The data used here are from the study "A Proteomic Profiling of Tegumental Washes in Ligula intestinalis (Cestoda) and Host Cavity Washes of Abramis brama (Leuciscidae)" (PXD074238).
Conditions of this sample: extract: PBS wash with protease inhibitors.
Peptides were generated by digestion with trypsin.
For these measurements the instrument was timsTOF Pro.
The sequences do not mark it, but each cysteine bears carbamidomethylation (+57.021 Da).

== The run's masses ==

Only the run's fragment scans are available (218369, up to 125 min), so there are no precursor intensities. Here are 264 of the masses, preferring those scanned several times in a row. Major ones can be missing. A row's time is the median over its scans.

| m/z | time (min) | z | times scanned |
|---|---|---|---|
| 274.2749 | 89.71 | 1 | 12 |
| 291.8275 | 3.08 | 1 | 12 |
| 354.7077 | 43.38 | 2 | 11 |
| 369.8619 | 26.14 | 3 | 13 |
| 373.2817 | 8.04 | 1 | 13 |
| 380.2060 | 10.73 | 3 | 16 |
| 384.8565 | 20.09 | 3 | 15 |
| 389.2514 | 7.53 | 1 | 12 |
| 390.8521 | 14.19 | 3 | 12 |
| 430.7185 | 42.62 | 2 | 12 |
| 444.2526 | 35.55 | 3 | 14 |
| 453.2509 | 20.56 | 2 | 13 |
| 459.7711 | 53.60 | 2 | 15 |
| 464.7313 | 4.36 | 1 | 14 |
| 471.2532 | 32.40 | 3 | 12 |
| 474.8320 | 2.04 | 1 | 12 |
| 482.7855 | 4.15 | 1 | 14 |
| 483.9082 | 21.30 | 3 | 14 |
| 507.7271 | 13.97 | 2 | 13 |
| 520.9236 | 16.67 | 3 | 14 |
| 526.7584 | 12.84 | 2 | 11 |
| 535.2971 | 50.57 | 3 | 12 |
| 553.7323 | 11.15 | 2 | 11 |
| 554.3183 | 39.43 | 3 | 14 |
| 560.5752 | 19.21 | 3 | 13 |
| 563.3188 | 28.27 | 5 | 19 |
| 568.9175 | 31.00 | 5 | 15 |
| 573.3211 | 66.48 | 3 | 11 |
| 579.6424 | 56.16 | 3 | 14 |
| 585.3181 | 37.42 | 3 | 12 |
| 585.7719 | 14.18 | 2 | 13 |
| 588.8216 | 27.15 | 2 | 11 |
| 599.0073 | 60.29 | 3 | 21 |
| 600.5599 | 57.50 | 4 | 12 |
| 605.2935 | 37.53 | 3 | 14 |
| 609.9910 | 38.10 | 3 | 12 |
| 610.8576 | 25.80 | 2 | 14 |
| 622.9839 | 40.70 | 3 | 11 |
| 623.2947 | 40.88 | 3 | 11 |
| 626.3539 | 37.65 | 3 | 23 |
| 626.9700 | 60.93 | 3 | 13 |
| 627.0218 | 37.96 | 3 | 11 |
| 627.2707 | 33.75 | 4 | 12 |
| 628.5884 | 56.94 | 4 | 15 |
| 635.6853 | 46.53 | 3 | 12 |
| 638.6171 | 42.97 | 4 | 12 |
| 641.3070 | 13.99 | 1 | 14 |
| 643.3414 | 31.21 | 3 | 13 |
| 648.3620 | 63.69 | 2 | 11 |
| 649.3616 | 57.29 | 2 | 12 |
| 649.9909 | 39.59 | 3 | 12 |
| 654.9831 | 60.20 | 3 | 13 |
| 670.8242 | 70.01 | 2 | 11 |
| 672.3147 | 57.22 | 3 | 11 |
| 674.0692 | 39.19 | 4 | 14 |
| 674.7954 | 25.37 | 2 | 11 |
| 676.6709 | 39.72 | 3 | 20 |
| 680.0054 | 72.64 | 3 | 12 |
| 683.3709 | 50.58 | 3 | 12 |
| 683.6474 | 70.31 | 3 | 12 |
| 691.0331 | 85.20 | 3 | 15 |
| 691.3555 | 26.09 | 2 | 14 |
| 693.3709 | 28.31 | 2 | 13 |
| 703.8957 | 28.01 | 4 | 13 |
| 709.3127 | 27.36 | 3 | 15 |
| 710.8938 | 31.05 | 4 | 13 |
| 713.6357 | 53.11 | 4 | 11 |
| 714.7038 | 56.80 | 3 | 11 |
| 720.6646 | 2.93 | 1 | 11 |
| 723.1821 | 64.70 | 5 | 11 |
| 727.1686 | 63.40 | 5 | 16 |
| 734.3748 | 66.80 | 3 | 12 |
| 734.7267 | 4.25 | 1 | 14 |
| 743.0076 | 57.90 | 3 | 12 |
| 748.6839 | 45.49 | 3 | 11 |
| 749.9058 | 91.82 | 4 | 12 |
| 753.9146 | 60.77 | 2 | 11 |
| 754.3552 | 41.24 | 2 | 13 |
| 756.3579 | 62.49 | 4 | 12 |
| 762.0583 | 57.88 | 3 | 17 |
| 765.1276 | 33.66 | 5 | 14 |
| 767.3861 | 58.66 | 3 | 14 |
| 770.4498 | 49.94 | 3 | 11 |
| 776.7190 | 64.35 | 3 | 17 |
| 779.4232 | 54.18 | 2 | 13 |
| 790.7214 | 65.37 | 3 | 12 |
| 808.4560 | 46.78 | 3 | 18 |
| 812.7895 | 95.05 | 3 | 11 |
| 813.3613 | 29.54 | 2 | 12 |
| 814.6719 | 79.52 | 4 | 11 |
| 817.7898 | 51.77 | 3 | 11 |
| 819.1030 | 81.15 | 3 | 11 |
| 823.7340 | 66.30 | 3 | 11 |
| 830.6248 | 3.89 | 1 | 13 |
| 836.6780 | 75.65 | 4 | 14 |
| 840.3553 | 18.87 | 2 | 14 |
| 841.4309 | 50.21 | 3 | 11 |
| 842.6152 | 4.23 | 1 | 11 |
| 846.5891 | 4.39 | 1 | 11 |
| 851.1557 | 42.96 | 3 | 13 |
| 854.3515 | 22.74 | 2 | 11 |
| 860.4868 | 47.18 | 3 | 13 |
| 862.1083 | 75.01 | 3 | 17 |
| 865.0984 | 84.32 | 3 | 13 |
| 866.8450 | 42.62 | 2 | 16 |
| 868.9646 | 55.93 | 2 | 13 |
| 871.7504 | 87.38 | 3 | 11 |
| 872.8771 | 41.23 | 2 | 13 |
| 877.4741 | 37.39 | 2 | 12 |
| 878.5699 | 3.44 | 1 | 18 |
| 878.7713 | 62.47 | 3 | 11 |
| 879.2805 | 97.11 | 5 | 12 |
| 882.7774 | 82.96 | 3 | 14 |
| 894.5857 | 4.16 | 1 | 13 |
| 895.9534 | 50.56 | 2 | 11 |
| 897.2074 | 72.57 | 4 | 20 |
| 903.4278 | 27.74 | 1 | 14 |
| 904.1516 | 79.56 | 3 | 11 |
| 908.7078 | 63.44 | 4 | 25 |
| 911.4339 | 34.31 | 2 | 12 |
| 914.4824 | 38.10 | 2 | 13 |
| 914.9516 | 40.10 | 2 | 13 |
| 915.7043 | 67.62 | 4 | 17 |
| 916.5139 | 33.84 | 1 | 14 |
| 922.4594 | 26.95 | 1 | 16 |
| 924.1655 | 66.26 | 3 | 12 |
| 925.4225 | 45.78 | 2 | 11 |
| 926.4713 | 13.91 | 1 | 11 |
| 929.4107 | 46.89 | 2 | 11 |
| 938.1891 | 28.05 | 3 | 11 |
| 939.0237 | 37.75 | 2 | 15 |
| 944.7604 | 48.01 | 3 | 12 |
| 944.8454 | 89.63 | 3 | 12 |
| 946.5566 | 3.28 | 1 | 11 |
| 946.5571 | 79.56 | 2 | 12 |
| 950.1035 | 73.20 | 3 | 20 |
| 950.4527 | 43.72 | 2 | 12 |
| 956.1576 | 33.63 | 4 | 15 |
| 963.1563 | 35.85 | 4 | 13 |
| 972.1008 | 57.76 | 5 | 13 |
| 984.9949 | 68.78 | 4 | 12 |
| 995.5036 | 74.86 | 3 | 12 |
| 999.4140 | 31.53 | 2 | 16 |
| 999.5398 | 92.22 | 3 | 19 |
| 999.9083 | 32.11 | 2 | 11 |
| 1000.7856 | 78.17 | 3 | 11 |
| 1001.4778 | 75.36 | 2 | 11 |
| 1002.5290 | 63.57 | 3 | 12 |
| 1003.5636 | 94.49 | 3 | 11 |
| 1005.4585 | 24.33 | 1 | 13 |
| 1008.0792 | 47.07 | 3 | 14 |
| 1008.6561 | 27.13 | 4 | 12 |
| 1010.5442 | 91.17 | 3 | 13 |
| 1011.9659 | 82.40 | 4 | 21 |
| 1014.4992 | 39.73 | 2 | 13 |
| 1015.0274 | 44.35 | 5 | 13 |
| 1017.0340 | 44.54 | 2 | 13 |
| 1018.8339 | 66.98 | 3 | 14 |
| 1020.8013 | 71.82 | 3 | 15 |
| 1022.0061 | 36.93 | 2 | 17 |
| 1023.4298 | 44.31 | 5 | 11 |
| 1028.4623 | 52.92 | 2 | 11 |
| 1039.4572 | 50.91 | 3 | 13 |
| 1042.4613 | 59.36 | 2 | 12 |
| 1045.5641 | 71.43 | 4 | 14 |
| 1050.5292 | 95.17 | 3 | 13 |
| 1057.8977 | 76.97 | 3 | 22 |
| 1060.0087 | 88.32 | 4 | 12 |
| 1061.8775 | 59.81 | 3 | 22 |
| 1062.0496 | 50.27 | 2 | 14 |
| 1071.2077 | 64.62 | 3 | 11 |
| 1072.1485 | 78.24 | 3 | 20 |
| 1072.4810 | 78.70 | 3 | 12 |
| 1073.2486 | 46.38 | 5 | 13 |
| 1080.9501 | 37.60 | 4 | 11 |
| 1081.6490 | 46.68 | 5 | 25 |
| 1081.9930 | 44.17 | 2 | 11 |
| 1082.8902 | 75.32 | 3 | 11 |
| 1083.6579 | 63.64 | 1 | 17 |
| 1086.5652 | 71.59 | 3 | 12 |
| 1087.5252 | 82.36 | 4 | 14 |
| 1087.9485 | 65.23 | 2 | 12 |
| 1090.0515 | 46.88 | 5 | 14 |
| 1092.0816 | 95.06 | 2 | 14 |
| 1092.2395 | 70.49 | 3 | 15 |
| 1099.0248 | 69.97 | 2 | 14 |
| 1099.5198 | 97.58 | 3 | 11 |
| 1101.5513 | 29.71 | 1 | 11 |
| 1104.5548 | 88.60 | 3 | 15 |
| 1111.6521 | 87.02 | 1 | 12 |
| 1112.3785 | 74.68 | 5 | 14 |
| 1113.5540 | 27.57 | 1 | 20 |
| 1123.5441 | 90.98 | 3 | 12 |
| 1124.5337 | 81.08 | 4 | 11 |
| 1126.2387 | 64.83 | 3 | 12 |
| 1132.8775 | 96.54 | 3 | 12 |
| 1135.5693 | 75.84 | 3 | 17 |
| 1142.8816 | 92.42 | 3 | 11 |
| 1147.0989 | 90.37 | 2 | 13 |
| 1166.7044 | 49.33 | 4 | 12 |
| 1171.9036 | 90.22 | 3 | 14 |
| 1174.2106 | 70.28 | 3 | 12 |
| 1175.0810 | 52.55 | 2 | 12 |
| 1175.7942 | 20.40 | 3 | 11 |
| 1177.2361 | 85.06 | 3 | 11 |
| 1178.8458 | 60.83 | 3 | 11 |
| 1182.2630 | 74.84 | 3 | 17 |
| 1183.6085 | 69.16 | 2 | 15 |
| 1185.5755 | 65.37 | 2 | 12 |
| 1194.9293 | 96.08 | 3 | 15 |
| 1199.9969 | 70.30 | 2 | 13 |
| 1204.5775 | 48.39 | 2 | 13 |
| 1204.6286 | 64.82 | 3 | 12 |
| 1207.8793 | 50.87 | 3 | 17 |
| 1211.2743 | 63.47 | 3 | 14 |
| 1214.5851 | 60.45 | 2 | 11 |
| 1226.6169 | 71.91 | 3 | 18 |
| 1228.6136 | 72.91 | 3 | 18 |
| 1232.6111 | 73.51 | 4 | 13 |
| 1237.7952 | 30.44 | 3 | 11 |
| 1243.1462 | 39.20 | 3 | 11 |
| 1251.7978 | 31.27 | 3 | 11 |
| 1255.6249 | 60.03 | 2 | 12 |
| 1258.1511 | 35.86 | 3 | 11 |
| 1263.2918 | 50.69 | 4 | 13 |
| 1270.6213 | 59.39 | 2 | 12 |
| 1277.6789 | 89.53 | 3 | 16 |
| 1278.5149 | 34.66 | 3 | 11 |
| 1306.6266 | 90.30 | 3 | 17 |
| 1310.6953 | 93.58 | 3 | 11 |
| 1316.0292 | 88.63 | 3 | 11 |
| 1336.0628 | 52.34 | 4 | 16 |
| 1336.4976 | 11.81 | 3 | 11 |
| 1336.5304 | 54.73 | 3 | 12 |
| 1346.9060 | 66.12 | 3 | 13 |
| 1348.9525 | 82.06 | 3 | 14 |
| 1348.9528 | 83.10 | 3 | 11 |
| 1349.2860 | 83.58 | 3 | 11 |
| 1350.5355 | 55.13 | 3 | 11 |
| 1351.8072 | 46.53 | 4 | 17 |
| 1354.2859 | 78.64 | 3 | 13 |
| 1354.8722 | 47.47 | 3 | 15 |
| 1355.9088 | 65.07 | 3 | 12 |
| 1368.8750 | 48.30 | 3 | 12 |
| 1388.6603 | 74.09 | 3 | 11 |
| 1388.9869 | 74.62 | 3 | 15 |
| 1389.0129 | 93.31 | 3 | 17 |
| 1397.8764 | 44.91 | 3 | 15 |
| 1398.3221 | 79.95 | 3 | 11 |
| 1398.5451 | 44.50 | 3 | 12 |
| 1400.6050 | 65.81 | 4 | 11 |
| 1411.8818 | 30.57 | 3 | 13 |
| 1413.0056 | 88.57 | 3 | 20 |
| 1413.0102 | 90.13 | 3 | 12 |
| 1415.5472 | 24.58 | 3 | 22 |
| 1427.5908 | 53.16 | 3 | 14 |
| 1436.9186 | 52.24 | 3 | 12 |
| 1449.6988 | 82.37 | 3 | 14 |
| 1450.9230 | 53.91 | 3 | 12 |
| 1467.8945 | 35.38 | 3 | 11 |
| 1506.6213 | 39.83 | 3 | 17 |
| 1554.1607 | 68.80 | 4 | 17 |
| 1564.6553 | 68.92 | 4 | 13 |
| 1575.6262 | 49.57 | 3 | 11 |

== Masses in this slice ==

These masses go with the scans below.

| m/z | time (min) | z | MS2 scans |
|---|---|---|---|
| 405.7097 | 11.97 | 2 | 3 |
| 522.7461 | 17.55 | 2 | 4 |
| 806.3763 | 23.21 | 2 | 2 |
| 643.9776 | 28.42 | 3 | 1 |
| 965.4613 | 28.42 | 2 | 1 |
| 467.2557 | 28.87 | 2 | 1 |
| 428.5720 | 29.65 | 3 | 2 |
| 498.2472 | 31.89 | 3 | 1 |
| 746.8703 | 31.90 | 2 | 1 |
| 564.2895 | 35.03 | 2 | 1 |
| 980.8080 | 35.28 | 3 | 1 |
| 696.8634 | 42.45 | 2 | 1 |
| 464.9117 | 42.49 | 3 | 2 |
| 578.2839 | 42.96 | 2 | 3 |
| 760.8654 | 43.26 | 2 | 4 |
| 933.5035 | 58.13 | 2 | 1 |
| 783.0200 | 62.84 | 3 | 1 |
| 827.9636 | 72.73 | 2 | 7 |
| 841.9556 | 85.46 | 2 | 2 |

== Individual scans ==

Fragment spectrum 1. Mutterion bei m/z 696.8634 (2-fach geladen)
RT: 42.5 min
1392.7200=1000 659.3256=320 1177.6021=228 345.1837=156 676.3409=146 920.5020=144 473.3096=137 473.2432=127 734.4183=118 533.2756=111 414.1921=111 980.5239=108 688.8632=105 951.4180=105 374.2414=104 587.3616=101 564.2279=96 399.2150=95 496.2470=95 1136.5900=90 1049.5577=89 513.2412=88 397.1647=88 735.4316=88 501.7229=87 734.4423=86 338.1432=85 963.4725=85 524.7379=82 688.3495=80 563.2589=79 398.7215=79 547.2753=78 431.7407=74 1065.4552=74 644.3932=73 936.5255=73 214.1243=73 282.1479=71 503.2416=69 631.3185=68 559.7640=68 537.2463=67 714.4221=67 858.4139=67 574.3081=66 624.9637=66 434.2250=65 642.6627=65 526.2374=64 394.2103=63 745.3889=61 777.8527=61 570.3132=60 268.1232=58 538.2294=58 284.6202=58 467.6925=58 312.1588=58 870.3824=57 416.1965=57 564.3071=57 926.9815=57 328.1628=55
Top hit: SKEQWFNVNLK (confident, 99%)
Matched peaks: 659.3256 is b5; 1177.6021 is y9; 345.1837 is b3; 920.5020 is y7; 473.3096 is y4; 473.2432 is b4; 734.4183 is y6; 374.2414 is y3; 587.3616 is y5; 688.3495 is prec-NH3(2+); 631.3185 is a5; 328.1628 is internal NVN

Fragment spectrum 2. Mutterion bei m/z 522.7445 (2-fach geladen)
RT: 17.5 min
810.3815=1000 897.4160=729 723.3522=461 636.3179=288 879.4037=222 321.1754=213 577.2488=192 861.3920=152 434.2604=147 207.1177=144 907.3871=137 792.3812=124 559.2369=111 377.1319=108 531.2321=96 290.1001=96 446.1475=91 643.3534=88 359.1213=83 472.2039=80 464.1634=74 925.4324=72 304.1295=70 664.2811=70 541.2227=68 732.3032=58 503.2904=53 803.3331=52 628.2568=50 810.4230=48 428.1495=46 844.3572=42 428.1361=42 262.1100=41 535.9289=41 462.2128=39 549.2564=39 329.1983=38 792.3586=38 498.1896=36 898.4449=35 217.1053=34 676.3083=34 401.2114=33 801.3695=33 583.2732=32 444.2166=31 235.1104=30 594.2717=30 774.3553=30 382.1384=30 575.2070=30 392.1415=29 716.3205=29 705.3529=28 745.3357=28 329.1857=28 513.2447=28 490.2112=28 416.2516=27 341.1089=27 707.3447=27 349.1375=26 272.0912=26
Top hit: FSSSDSLSSK (probable, 95%)
Matched peaks: 810.3815 is y8; 897.4160 is y9; 723.3522 is y7; 636.3179 is y6; 879.4037 is y9-H2O; 321.1754 is y3; 434.2604 is y4; 792.3812 is y8-H2O; 377.1319 is internal SSSD; 290.1001 is internal SSD; 304.1295 is b3-H2O; 235.1104 is b2; 416.2516 is y4-H2O

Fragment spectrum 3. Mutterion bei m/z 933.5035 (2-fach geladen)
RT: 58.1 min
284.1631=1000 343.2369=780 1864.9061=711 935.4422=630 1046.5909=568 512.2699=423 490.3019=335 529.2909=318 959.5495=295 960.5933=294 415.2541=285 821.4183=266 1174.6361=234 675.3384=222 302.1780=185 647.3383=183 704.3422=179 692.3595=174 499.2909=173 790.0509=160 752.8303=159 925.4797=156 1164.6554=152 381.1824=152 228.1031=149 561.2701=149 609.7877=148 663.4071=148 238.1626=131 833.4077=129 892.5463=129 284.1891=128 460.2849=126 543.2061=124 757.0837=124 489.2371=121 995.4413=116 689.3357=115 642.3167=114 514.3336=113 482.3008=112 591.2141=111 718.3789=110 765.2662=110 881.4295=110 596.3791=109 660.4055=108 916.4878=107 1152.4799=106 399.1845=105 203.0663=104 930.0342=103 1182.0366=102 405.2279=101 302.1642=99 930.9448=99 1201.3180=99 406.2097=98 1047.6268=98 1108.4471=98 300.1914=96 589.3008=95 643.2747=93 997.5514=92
Top hit: STILNYQSPTTGLFPVK (confident, 99%)
Matched peaks: 284.1631 is b3-H2O; 343.2369 is y3; 1046.5909 is y10; 512.2699 is b5-NH3; 490.3019 is y4; 529.2909 is b5; 959.5495 is y9; 415.2541 is b4; 1174.6361 is y11; 675.3384 is b6-NH3; 692.3595 is b6; 660.4055 is y6

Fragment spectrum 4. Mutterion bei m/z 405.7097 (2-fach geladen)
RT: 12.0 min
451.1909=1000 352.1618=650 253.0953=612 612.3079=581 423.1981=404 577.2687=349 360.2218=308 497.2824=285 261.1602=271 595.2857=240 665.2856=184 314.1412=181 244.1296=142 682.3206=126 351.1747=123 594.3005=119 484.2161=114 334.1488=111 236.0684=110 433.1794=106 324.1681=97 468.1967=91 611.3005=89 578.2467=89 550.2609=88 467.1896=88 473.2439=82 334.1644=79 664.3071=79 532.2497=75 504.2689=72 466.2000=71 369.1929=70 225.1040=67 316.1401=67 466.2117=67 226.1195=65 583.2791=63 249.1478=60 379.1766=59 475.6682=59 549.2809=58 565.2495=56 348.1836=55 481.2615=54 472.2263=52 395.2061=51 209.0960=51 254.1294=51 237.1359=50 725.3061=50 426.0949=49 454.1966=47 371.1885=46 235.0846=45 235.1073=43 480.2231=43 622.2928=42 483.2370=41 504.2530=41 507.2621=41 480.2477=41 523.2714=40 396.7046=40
Top hit: [+27.9949]-AVDHVNK (probable, 85%)
Matched peaks: 451.1909 is b4; 352.1618 is internal VDH; 612.3079 is y5; 423.1981 is a4; 360.2218 is y3; 497.2824 is y4; 261.1602 is y2; 595.2857 is y5-NH3; 244.1296 is y2-NH3; 351.1747 is internal HVN; 594.3005 is y5-H2O; 433.1794 is b4-H2O; 550.2609 is b5; 664.3071 is b6; 532.2497 is b5-H2O; 466.2000 is internal DHVN; 249.1478 is y4(2+); 480.2477 is y4-NH3; 396.7046 is prec-H2O(2+)

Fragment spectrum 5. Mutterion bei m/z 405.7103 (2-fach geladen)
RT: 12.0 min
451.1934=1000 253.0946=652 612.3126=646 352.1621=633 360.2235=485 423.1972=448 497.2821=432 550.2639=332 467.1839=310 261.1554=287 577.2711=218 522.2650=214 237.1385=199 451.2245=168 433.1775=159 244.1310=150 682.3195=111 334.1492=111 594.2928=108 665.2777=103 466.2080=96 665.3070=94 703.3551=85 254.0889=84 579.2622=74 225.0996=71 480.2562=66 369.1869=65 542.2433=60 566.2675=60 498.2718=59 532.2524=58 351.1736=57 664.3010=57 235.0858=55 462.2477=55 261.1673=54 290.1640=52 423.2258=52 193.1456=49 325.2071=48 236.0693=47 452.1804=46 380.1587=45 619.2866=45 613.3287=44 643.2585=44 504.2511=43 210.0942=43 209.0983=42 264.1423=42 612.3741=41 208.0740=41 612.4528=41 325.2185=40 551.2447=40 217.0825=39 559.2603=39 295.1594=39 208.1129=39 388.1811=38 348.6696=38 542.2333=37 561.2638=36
Same precursor as scan 4 and at about the same time. Recurring here: scan 4's b4, b5, b6, y2, y3, y4 and y5.
Top hit: [+27.9949]-AVDHVNK (probable, 85%)
Matched peaks: 451.1934 is b4; 253.0946 is internal DH; 612.3126 is y5; 352.1621 is internal VDH; 360.2235 is y3; 423.1972 is a4; 497.2821 is y4; 550.2639 is b5; 261.1554 is y2; 522.2650 is a5; 433.1775 is b4-H2O; 244.1310 is y2-NH3; 594.2928 is y5-H2O; 225.0996 is internal DH-CO; 480.2562 is y4-NH3; 532.2524 is b5-H2O; 664.3010 is b6

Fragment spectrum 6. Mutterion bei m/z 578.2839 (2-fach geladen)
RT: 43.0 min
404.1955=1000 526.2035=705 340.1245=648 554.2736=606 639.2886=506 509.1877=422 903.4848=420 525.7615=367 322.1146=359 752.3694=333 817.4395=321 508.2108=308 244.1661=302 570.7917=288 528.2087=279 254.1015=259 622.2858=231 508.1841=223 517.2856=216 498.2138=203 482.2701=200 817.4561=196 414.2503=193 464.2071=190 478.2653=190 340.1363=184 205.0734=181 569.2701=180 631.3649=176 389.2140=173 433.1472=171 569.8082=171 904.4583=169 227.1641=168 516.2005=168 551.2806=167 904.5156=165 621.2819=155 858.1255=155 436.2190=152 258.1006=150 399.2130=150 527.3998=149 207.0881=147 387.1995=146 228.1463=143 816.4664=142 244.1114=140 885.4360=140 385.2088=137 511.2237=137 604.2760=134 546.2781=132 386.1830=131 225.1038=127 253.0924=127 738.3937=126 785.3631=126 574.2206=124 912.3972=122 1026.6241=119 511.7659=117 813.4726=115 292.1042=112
Top hit: [+27.9949]-SHSWLLCPK (likely, 80%); alternatively S[+27.9949]HSWLLCPK (unlikely, 10%)
The fragments leave the site open.
Matched peaks (top candidate): 404.1955 is y3; 526.2035 is b4; 340.1245 is b3; 639.2886 is b5; 903.4848 is y7; 322.1146 is b3-H2O; 752.3694 is b6; 244.1661 is y2; 517.2856 is y4; 569.2701 is prec-H2O(2+); 621.2819 is b5-H2O; 387.1995 is internal SWL; 386.1830 is y3-H2O; 253.0924 is b2; 912.3972 is b7; 511.7659 is y8-H2O(2+)

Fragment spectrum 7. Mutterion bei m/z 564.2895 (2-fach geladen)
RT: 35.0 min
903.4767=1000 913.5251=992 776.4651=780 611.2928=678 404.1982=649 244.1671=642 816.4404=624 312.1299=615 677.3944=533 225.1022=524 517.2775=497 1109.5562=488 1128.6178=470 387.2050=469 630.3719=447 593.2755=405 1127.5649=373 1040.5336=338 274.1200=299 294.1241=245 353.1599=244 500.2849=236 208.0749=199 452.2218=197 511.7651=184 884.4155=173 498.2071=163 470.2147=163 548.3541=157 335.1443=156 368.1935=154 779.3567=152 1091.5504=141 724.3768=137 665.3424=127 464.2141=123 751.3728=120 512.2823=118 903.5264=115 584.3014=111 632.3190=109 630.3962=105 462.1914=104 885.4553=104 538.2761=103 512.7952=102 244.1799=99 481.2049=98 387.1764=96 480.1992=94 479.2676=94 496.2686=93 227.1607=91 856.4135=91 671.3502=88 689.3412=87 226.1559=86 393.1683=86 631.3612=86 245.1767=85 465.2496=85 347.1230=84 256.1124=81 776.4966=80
Top hit: SHSWLLCPK (confident, 99%)
Matched peaks: 903.4767 is y7; 611.2928 is b5; 404.1982 is y3; 244.1671 is y2; 816.4404 is y6; 312.1299 is b3; 225.1022 is b2; 517.2775 is y4; 387.2050 is internal SWL; 630.3719 is y5; 593.2755 is b5-H2O; 1127.5649 is prec; 1040.5336 is y8; 274.1200 is internal SW; 294.1241 is b3-H2O; 500.2849 is internal SWLL; 511.7651 is y8-H2O(2+); 884.4155 is b7; 498.2071 is b4; 470.2147 is a4; 724.3768 is b6; 885.4553 is y7-H2O; 387.1764 is y3-NH3; 480.1992 is b4-H2O; 856.4135 is a7; 226.1559 is y2-H2O

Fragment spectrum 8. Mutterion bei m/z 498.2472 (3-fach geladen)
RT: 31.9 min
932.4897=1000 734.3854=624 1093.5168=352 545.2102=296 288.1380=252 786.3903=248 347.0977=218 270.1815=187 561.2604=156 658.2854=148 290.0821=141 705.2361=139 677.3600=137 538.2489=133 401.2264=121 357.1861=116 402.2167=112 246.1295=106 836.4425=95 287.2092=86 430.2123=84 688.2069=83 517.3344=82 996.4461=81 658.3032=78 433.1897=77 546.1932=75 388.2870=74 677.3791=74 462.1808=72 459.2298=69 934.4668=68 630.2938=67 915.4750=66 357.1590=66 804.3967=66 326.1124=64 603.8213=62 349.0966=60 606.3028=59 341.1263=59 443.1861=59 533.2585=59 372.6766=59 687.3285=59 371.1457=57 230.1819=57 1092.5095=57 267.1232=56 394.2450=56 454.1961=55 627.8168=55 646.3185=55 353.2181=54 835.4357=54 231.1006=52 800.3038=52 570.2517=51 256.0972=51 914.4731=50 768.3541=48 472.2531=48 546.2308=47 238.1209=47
Top hit: MGVLCPTGCELKK (confident, 99%)
Matched peaks: 932.4897 is y8; 734.3854 is y6; 288.1380 is b3; 270.1815 is internal GVL; 561.2604 is b5; 658.2854 is internal PTGCEL; 677.3600 is y5; 538.2489 is y9-NH3(2+); 401.2264 is b4; 430.2123 is internal GVLC; 517.3344 is y4; 658.3032 is b6; 388.2870 is y3; 915.4750 is y8-NH3; 533.2585 is a5; 1092.5095 is y9; 835.4357 is y7; 914.4731 is y8-H2O

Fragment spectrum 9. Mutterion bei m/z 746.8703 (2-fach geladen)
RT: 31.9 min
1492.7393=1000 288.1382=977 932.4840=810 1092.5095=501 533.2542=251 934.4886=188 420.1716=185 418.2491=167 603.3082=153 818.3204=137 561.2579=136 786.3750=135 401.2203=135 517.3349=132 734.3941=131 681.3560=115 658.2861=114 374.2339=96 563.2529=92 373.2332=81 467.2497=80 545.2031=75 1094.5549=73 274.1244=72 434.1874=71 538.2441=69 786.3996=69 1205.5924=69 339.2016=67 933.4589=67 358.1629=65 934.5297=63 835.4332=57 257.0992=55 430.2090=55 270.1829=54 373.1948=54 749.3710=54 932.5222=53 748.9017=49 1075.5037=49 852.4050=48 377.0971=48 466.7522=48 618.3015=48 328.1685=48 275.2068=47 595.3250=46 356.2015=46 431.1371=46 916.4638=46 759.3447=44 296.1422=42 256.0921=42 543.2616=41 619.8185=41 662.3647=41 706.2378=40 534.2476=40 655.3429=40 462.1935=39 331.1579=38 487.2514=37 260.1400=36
The same neutral mass as scan 8, in a different charge state and at about the same time. Shared peaks include scan 8's b3, b4, b5, y4, y6, y7, y8 and y9.
Top hit: MGVLCPTGCELKK (confident, 99%)
Matched peaks: 1492.7393 is prec; 288.1382 is b3; 932.4840 is y8; 1092.5095 is y9; 533.2542 is a5; 603.3082 is y10(2+); 561.2579 is b5; 401.2203 is b4; 517.3349 is y4; 734.3941 is y6; 681.3560 is y12(2+); 658.2861 is internal PTGCEL; 545.2031 is internal PTGCE; 274.1244 is internal LC; 538.2441 is y9-NH3(2+); 1205.5924 is y10; 835.4332 is y7; 430.2090 is internal GVLC; 270.1829 is internal GVL; 1075.5037 is y9-NH3; 466.7522 is y8(2+); 275.2068 is y2; 759.3447 is b7; 260.1400 is a3

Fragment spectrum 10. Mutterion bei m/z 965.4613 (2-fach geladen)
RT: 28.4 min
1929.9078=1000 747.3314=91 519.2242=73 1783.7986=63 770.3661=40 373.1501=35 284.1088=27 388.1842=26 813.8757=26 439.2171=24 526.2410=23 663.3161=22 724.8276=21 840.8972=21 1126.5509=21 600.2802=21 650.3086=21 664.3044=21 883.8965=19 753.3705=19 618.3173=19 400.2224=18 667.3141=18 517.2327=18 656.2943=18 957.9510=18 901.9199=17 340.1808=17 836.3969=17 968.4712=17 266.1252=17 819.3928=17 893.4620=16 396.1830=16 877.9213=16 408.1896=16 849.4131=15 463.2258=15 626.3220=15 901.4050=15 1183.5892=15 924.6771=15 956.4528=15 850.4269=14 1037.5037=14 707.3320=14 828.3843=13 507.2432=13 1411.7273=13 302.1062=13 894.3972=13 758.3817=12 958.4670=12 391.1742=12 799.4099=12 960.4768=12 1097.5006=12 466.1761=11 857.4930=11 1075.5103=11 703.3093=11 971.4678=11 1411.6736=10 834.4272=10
Top hit: TMSAQVEGGVHGLHSYEK (confident, 99%)
Matched peaks: 1929.9078 is prec; 747.3314 is b7; 519.2242 is b5; 1783.7986 is b17; 770.3661 is y14(2+); 373.1501 is b4-H2O; 439.2171 is y3; 526.2410 is y4; 663.3161 is y5; 840.8972 is y16-NH3(2+); 1126.5509 is y10; 600.2802 is b6-H2O; 883.8965 is b17-NH3(2+); 849.4131 is y16(2+); 1183.5892 is y11; 956.4528 is prec-H2O(2+); 758.3817 is y6-H2O; 1097.5006 is b11; 1411.6736 is y13

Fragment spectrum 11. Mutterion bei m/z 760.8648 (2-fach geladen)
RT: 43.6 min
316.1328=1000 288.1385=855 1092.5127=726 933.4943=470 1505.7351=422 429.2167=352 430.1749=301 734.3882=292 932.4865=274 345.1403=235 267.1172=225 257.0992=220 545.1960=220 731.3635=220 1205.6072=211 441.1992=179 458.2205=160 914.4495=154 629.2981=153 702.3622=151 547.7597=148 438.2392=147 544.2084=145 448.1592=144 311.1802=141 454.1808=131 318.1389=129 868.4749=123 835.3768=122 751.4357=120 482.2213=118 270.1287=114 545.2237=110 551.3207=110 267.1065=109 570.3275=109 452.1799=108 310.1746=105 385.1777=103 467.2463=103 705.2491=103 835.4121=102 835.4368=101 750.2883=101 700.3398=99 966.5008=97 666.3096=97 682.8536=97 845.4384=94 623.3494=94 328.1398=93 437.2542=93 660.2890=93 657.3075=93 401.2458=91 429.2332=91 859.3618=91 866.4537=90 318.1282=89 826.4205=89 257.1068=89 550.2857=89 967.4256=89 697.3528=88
Top hit: [+27.9949]-MGVLCPTGCELKK (unlikely, 35%)
Matched peaks: 316.1328 is b3; 288.1385 is a3; 1092.5127 is y9; 429.2167 is b4; 734.3882 is y6; 932.4865 is y8; 1205.6072 is y10; 835.4368 is y7

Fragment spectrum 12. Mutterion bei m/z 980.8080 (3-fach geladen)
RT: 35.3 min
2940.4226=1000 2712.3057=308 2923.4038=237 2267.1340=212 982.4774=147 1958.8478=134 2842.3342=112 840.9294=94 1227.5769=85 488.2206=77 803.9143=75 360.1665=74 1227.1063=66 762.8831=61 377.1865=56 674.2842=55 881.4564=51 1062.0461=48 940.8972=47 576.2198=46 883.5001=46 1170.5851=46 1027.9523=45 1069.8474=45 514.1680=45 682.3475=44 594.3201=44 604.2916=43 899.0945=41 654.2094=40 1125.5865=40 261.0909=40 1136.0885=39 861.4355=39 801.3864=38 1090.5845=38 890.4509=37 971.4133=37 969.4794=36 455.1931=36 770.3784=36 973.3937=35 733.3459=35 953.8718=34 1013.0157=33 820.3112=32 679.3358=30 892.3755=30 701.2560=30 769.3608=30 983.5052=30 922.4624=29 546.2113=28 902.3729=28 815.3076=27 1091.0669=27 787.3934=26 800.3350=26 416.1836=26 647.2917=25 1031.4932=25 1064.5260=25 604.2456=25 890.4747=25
Top hit: VEMQDASGTTAAVRPSASTQALSSSVSSSK (possible, 60%)
Matched peaks: 2940.4226 is prec; 2712.3057 is y28; 2267.1340 is y24; 488.2206 is b4; 1227.1063 is y26(2+); 674.2842 is b6; 881.4564 is y9; 1062.0461 is y22(2+); 594.3201 is y6; 1125.5865 is y24-NH3(2+); 801.3864 is b16(2+); 902.3729 is b9-NH3; 800.3350 is b8-H2O

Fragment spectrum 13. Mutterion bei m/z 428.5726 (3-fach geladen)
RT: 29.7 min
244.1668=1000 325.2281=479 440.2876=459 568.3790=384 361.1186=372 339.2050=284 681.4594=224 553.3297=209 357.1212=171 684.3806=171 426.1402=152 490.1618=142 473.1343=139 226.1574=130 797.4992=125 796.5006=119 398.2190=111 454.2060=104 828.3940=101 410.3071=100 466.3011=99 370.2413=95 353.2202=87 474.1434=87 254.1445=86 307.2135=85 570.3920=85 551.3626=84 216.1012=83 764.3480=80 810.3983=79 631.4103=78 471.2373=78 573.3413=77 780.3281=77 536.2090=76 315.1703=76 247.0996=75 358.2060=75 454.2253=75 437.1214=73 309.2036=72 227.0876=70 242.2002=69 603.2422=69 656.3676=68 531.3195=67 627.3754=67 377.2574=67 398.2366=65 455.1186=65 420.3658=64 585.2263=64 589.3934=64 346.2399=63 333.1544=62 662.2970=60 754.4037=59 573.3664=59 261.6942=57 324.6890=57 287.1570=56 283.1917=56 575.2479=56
Top hit: IENMDLKPVPK (confident, 99%)
Matched peaks: 244.1668 is y2; 440.2876 is y4; 568.3790 is y5; 361.1186 is internal NMD; 681.4594 is y6; 490.1618 is internal ENMD; 796.5006 is y7; 551.3626 is y5-NH3; 471.2373 is b8(2+); 603.2422 is b5; 585.2263 is b5-H2O; 575.2479 is a5

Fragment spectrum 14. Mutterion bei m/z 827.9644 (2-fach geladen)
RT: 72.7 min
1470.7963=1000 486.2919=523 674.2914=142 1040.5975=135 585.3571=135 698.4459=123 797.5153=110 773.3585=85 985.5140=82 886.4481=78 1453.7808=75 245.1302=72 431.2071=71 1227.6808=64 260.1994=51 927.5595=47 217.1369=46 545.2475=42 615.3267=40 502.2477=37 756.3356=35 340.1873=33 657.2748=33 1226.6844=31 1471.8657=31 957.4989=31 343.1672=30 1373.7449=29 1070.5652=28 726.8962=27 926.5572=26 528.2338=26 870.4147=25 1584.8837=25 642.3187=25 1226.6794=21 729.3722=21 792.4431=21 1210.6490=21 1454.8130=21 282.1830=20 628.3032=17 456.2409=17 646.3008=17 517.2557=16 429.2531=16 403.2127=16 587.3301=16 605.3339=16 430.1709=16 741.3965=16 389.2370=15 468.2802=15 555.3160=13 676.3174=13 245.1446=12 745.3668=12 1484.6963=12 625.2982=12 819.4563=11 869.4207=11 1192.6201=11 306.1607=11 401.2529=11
Top hit: ALPFWNEVIVPEIK (confident, 99%)
Matched peaks: 1470.7963 is y12; 486.2919 is y4; 674.2914 is internal PFWNE; 1040.5975 is y9; 585.3571 is y5; 698.4459 is y6; 797.5153 is y7; 773.3585 is internal PFWNEV; 1453.7808 is y12-NH3; 245.1302 is internal PF; 431.2071 is internal PFW; 260.1994 is y2; 545.2475 is internal PFWN; 615.3267 is b5; 340.1873 is internal PEI; 1373.7449 is y11; 1070.5652 is b9; 726.8962 is y12-H2O(2+); 926.5572 is y8; 1226.6794 is y10; 729.3722 is b6; 792.4431 is y13(2+); 282.1830 is b3; 429.2531 is b4; 587.3301 is a5; 605.3339 is y10-NH3(2+); 430.1709 is internal WNE; 389.2370 is y3; 468.2802 is y4-H2O; 819.4563 is prec-NH3(2+); 401.2529 is a4

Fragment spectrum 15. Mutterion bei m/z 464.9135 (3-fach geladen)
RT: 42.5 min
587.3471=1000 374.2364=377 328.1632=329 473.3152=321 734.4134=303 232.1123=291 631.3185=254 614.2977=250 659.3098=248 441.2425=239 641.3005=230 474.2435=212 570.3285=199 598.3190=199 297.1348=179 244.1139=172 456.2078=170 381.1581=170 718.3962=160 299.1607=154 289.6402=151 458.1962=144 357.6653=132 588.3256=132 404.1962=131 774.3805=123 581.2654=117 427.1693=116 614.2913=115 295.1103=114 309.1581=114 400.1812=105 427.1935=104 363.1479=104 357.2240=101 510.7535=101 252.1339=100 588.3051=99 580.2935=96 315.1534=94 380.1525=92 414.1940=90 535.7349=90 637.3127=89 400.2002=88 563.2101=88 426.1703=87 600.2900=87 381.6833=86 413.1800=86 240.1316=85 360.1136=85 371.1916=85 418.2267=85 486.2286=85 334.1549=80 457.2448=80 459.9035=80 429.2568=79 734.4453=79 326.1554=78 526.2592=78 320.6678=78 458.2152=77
Same neutral mass as scan 1, at another charge and at about the same time. The peaks in common include scan 1's b5, y3, y5 and y6.
Top hit: SKEQWFNVNLK (probable, 90%)
Matched peaks: 587.3471 is y5; 374.2364 is y3; 734.4134 is y6; 631.3185 is a5; 659.3098 is b5; 441.2425 is internal NVNL; 641.3005 is b5-H2O; 456.2078 is b4-NH3; 580.2935 is y9-H2O(2+)

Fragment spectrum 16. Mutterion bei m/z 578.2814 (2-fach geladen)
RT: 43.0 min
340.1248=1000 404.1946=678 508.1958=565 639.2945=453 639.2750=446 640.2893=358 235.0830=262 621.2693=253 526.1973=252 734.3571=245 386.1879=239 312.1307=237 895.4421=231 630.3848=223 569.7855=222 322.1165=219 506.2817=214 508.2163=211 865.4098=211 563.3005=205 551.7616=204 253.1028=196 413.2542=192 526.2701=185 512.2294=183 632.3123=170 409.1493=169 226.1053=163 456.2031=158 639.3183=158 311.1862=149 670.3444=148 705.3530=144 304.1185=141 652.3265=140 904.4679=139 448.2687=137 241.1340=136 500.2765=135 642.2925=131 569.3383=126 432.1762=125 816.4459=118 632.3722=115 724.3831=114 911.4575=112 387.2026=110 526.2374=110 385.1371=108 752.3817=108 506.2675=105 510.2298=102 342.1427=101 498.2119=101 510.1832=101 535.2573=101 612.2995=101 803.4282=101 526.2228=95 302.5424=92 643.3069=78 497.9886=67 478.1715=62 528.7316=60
Relative to scan 7, this peptide measures about 27.98 Da heavier. The peaks in common include scan 7's y3 and y6. Shifted by that mass: scan 7's b4 to 526.1973.
Top hit: [+27.9949]-SHSWLLCPK (probable, 85%)
Matched peaks: 340.1248 is b3; 404.1946 is y3; 508.1958 is b4-H2O; 639.2945 is b5; 235.0830 is b2-H2O; 621.2693 is b5-H2O; 526.1973 is b4; 734.3571 is b6-H2O; 386.1879 is y3-H2O; 312.1307 is a3; 322.1165 is b3-H2O; 413.2542 is internal WLL; 816.4459 is y6; 724.3831 is a6; 387.2026 is internal SWL; 752.3817 is b6; 498.2119 is a4

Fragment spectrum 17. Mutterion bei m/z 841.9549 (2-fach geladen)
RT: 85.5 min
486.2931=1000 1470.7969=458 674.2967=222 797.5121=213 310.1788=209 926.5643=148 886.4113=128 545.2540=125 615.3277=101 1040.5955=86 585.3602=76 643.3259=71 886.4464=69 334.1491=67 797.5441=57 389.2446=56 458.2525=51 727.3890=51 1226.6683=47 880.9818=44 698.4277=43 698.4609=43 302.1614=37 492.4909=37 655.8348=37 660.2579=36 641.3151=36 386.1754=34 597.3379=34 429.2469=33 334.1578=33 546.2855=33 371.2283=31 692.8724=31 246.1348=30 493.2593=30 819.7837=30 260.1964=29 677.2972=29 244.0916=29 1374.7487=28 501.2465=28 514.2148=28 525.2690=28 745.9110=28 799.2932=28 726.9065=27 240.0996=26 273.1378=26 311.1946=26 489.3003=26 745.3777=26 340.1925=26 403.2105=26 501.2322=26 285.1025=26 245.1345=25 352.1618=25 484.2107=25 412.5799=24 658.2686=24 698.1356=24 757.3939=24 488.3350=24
Compared with scan 14, the neutral mass is about 27.98 Da heavier. The peaks in common include that scan's y3, y4, y5, y7, y8, y9, y10 and y12.
Top hit: [+27.9949]-ALPFWNEVIVPEIK (probable, 90%)
Matched peaks: 486.2931 is y4; 1470.7969 is y12; 674.2967 is internal PFWNE; 797.5121 is y7; 310.1788 is b3; 926.5643 is y8; 886.4113 is b7; 545.2540 is internal PFWN; 615.3277 is a5; 1040.5955 is y9; 585.3602 is y5; 643.3259 is b5; 389.2446 is y3; 727.3890 is y12-NH3(2+); 1226.6683 is y10; 334.1578 is internal FW; 371.2283 is y3-H2O; 260.1964 is y2; 244.0916 is internal NE; 726.9065 is y12-H2O(2+)

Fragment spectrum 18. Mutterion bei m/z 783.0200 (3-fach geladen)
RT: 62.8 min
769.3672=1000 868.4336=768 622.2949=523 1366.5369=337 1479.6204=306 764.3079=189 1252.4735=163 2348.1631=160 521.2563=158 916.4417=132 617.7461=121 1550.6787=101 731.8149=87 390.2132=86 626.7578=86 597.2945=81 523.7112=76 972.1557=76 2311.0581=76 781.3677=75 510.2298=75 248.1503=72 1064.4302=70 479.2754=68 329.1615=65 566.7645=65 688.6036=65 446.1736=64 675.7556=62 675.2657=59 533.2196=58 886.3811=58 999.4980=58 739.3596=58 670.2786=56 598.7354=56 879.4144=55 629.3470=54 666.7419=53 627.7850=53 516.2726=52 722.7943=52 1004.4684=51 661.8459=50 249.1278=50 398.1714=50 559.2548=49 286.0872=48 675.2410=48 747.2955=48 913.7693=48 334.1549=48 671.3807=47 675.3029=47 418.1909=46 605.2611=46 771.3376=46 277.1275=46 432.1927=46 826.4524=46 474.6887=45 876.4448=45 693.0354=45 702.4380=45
Top hit: EFKDEDWNMGNIVFTMTNR (confident, 99%)
Matched peaks: 769.3672 is y6; 868.4336 is y7; 622.2949 is y5; 1366.5369 is b11; 1479.6204 is b12; 764.3079 is b6; 521.2563 is y4; 617.7461 is b10-H2O(2+); 390.2132 is y3; 626.7578 is b10(2+); 523.7112 is b8-H2O(2+); 1064.4302 is b8; 675.2657 is b11-NH3(2+)

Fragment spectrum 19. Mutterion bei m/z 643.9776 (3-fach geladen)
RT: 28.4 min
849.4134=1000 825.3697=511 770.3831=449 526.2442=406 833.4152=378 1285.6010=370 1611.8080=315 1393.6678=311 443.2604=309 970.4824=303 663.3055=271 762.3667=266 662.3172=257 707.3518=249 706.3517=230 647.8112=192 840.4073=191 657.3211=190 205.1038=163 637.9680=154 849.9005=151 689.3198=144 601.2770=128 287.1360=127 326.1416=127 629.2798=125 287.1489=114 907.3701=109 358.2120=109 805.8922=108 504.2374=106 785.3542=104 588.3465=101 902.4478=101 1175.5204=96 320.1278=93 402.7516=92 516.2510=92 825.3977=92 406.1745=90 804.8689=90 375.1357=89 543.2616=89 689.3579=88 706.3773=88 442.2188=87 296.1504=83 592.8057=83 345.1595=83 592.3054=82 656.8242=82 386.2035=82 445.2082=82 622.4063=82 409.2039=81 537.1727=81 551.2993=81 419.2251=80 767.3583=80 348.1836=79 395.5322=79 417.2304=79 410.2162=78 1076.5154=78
Same neutral mass as scan 10, at another charge and at about the same time. The peaks in common include that scan's y4, y5, y14(2+) and y16(2+).
Top hit: TMSAQVEGGVHGLHSYEK (confident, 99%)
Matched peaks: 849.4134 is y16(2+); 770.3831 is y14(2+); 526.2442 is y4; 833.4152 is y7; 1393.6678 is y13-H2O; 970.4824 is y8; 663.3055 is y5; 706.3517 is y13(2+); 647.8112 is y12-H2O(2+); 840.4073 is y16-H2O(2+); 205.1038 is a2; 637.9680 is prec-H2O(3+); 601.2770 is b6-NH3; 287.1360 is internal SAQ; 805.8922 is y15(2+); 320.1278 is b3; 592.8057 is y11(2+) isotope; 592.3054 is y11(2+); 656.8242 is y12(2+); 386.2035 is internal SAQV

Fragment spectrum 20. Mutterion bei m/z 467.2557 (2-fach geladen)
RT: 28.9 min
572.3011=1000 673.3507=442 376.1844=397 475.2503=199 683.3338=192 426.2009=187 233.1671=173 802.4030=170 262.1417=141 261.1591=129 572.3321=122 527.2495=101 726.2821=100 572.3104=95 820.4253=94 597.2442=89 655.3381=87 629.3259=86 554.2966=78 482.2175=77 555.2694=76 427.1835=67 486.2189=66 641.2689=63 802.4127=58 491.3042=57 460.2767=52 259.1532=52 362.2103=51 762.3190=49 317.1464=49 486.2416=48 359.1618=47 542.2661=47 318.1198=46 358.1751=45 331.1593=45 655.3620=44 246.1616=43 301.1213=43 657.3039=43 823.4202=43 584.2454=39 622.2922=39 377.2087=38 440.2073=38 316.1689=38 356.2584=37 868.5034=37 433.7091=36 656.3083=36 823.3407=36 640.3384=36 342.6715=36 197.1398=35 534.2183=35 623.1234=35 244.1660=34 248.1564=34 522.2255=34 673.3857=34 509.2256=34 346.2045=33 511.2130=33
Top hit: LFTPVNDK (probable, 95%)
Matched peaks: 572.3011 is y5; 673.3507 is y6; 376.1844 is y3; 475.2503 is y4; 426.2009 is internal PVND; 233.1671 is a2; 262.1417 is y2; 261.1591 is b2; 820.4253 is y7; 655.3381 is b6-NH3; 554.2966 is y5-H2O; 555.2694 is y5-NH3; 802.4127 is y7-H2O; 362.2103 is b3; 359.1618 is y3-NH3; 358.1751 is y3-H2O

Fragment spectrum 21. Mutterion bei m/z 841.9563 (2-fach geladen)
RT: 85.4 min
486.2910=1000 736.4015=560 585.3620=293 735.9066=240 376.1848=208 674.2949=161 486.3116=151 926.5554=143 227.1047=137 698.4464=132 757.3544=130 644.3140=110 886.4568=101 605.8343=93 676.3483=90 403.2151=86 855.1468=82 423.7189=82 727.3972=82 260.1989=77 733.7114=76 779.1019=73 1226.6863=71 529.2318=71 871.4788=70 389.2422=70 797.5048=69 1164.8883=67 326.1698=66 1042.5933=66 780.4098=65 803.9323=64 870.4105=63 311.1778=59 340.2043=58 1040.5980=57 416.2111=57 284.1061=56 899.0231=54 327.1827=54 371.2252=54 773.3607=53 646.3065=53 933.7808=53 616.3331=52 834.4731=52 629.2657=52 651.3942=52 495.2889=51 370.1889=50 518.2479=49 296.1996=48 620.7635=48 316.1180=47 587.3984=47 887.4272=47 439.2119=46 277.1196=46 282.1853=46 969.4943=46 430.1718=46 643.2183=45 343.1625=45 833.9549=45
Same precursor as scan 17 and at about the same time. The peaks in common include scan 17's y2, y3, y4, y5, y7, y8, y9 and y10.
Top hit: [+27.9949]-ALPFWNEVIVPEIK (probable, 85%)
Matched peaks: 486.2910 is y4; 585.3620 is y5; 735.9066 is y12(2+); 674.2949 is internal PFWNE; 926.5554 is y8; 698.4464 is y6; 757.3544 is b6; 727.3972 is y12-NH3(2+); 260.1989 is y2; 1226.6863 is y10; 389.2422 is y3; 797.5048 is y7; 326.1698 is internal VPE; 1040.5980 is y9; 371.2252 is y3-H2O; 773.3607 is internal PFWNEV; 282.1853 is a3; 430.1718 is internal WNE; 343.1625 is internal NEV

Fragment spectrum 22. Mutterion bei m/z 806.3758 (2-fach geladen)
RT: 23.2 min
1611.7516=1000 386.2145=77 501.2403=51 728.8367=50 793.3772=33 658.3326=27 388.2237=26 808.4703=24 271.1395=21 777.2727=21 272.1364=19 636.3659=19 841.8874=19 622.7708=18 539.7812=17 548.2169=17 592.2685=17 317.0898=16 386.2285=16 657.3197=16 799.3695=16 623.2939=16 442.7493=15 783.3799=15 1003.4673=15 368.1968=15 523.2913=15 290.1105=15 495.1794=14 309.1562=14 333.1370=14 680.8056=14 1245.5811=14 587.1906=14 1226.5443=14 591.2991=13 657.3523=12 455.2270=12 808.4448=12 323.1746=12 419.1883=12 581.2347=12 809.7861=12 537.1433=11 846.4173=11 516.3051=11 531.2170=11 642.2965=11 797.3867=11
Top hit: K[+27.9949]PNPGSSCVGVDPNR (unlikely, 25%); alternatively KPNPGS[+27.9949]SCVGVDPNR (unlikely, 5%)
The fragments leave the site open.
Matched peaks (top candidate): 1611.7516 is prec; 386.2145 is y3; 501.2403 is y4; 272.1364 is y2-NH3; 592.2685 is b6-NH3; 657.3197 is y6; 1003.4673 is y9; 368.1968 is b3; 1226.5443 is b12; 591.2991 is b6-H2O; 797.3867 is prec-H2O(2+)

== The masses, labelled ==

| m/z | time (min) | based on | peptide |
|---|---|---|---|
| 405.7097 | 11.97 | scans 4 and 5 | [+27.9949]-AVDHVNK |
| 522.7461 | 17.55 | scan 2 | FSSSDSLSSK |
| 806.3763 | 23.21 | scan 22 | K[+27.9949]PNPGSSCVGVDPNR (only a guess) |
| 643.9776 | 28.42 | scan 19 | TMSAQVEGGVHGLHSYEK |
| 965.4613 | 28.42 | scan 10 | TMSAQVEGGVHGLHSYEK |
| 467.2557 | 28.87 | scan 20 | LFTPVNDK |
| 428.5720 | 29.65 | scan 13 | IENMDLKPVPK |
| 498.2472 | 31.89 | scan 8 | MGVLCPTGCELKK |
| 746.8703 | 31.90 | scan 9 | MGVLCPTGCELKK |
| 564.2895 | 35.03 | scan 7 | SHSWLLCPK |
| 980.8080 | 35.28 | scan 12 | VEMQDASGTTAAVRPSASTQALSSSVSSSK (uncertain) |
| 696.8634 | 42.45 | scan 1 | SKEQWFNVNLK |
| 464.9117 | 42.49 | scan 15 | SKEQWFNVNLK |
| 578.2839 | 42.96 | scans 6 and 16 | [+27.9949]-SHSWLLCPK |
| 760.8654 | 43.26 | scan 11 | [+27.9949]-MGVLCPTGCELKK (only a guess) |
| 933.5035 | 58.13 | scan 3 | STILNYQSPTTGLFPVK |
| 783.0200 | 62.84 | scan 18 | EFKDEDWNMGNIVFTMTNR |
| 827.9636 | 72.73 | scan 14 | ALPFWNEVIVPEIK |
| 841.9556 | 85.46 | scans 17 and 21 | [+27.9949]-ALPFWNEVIVPEIK |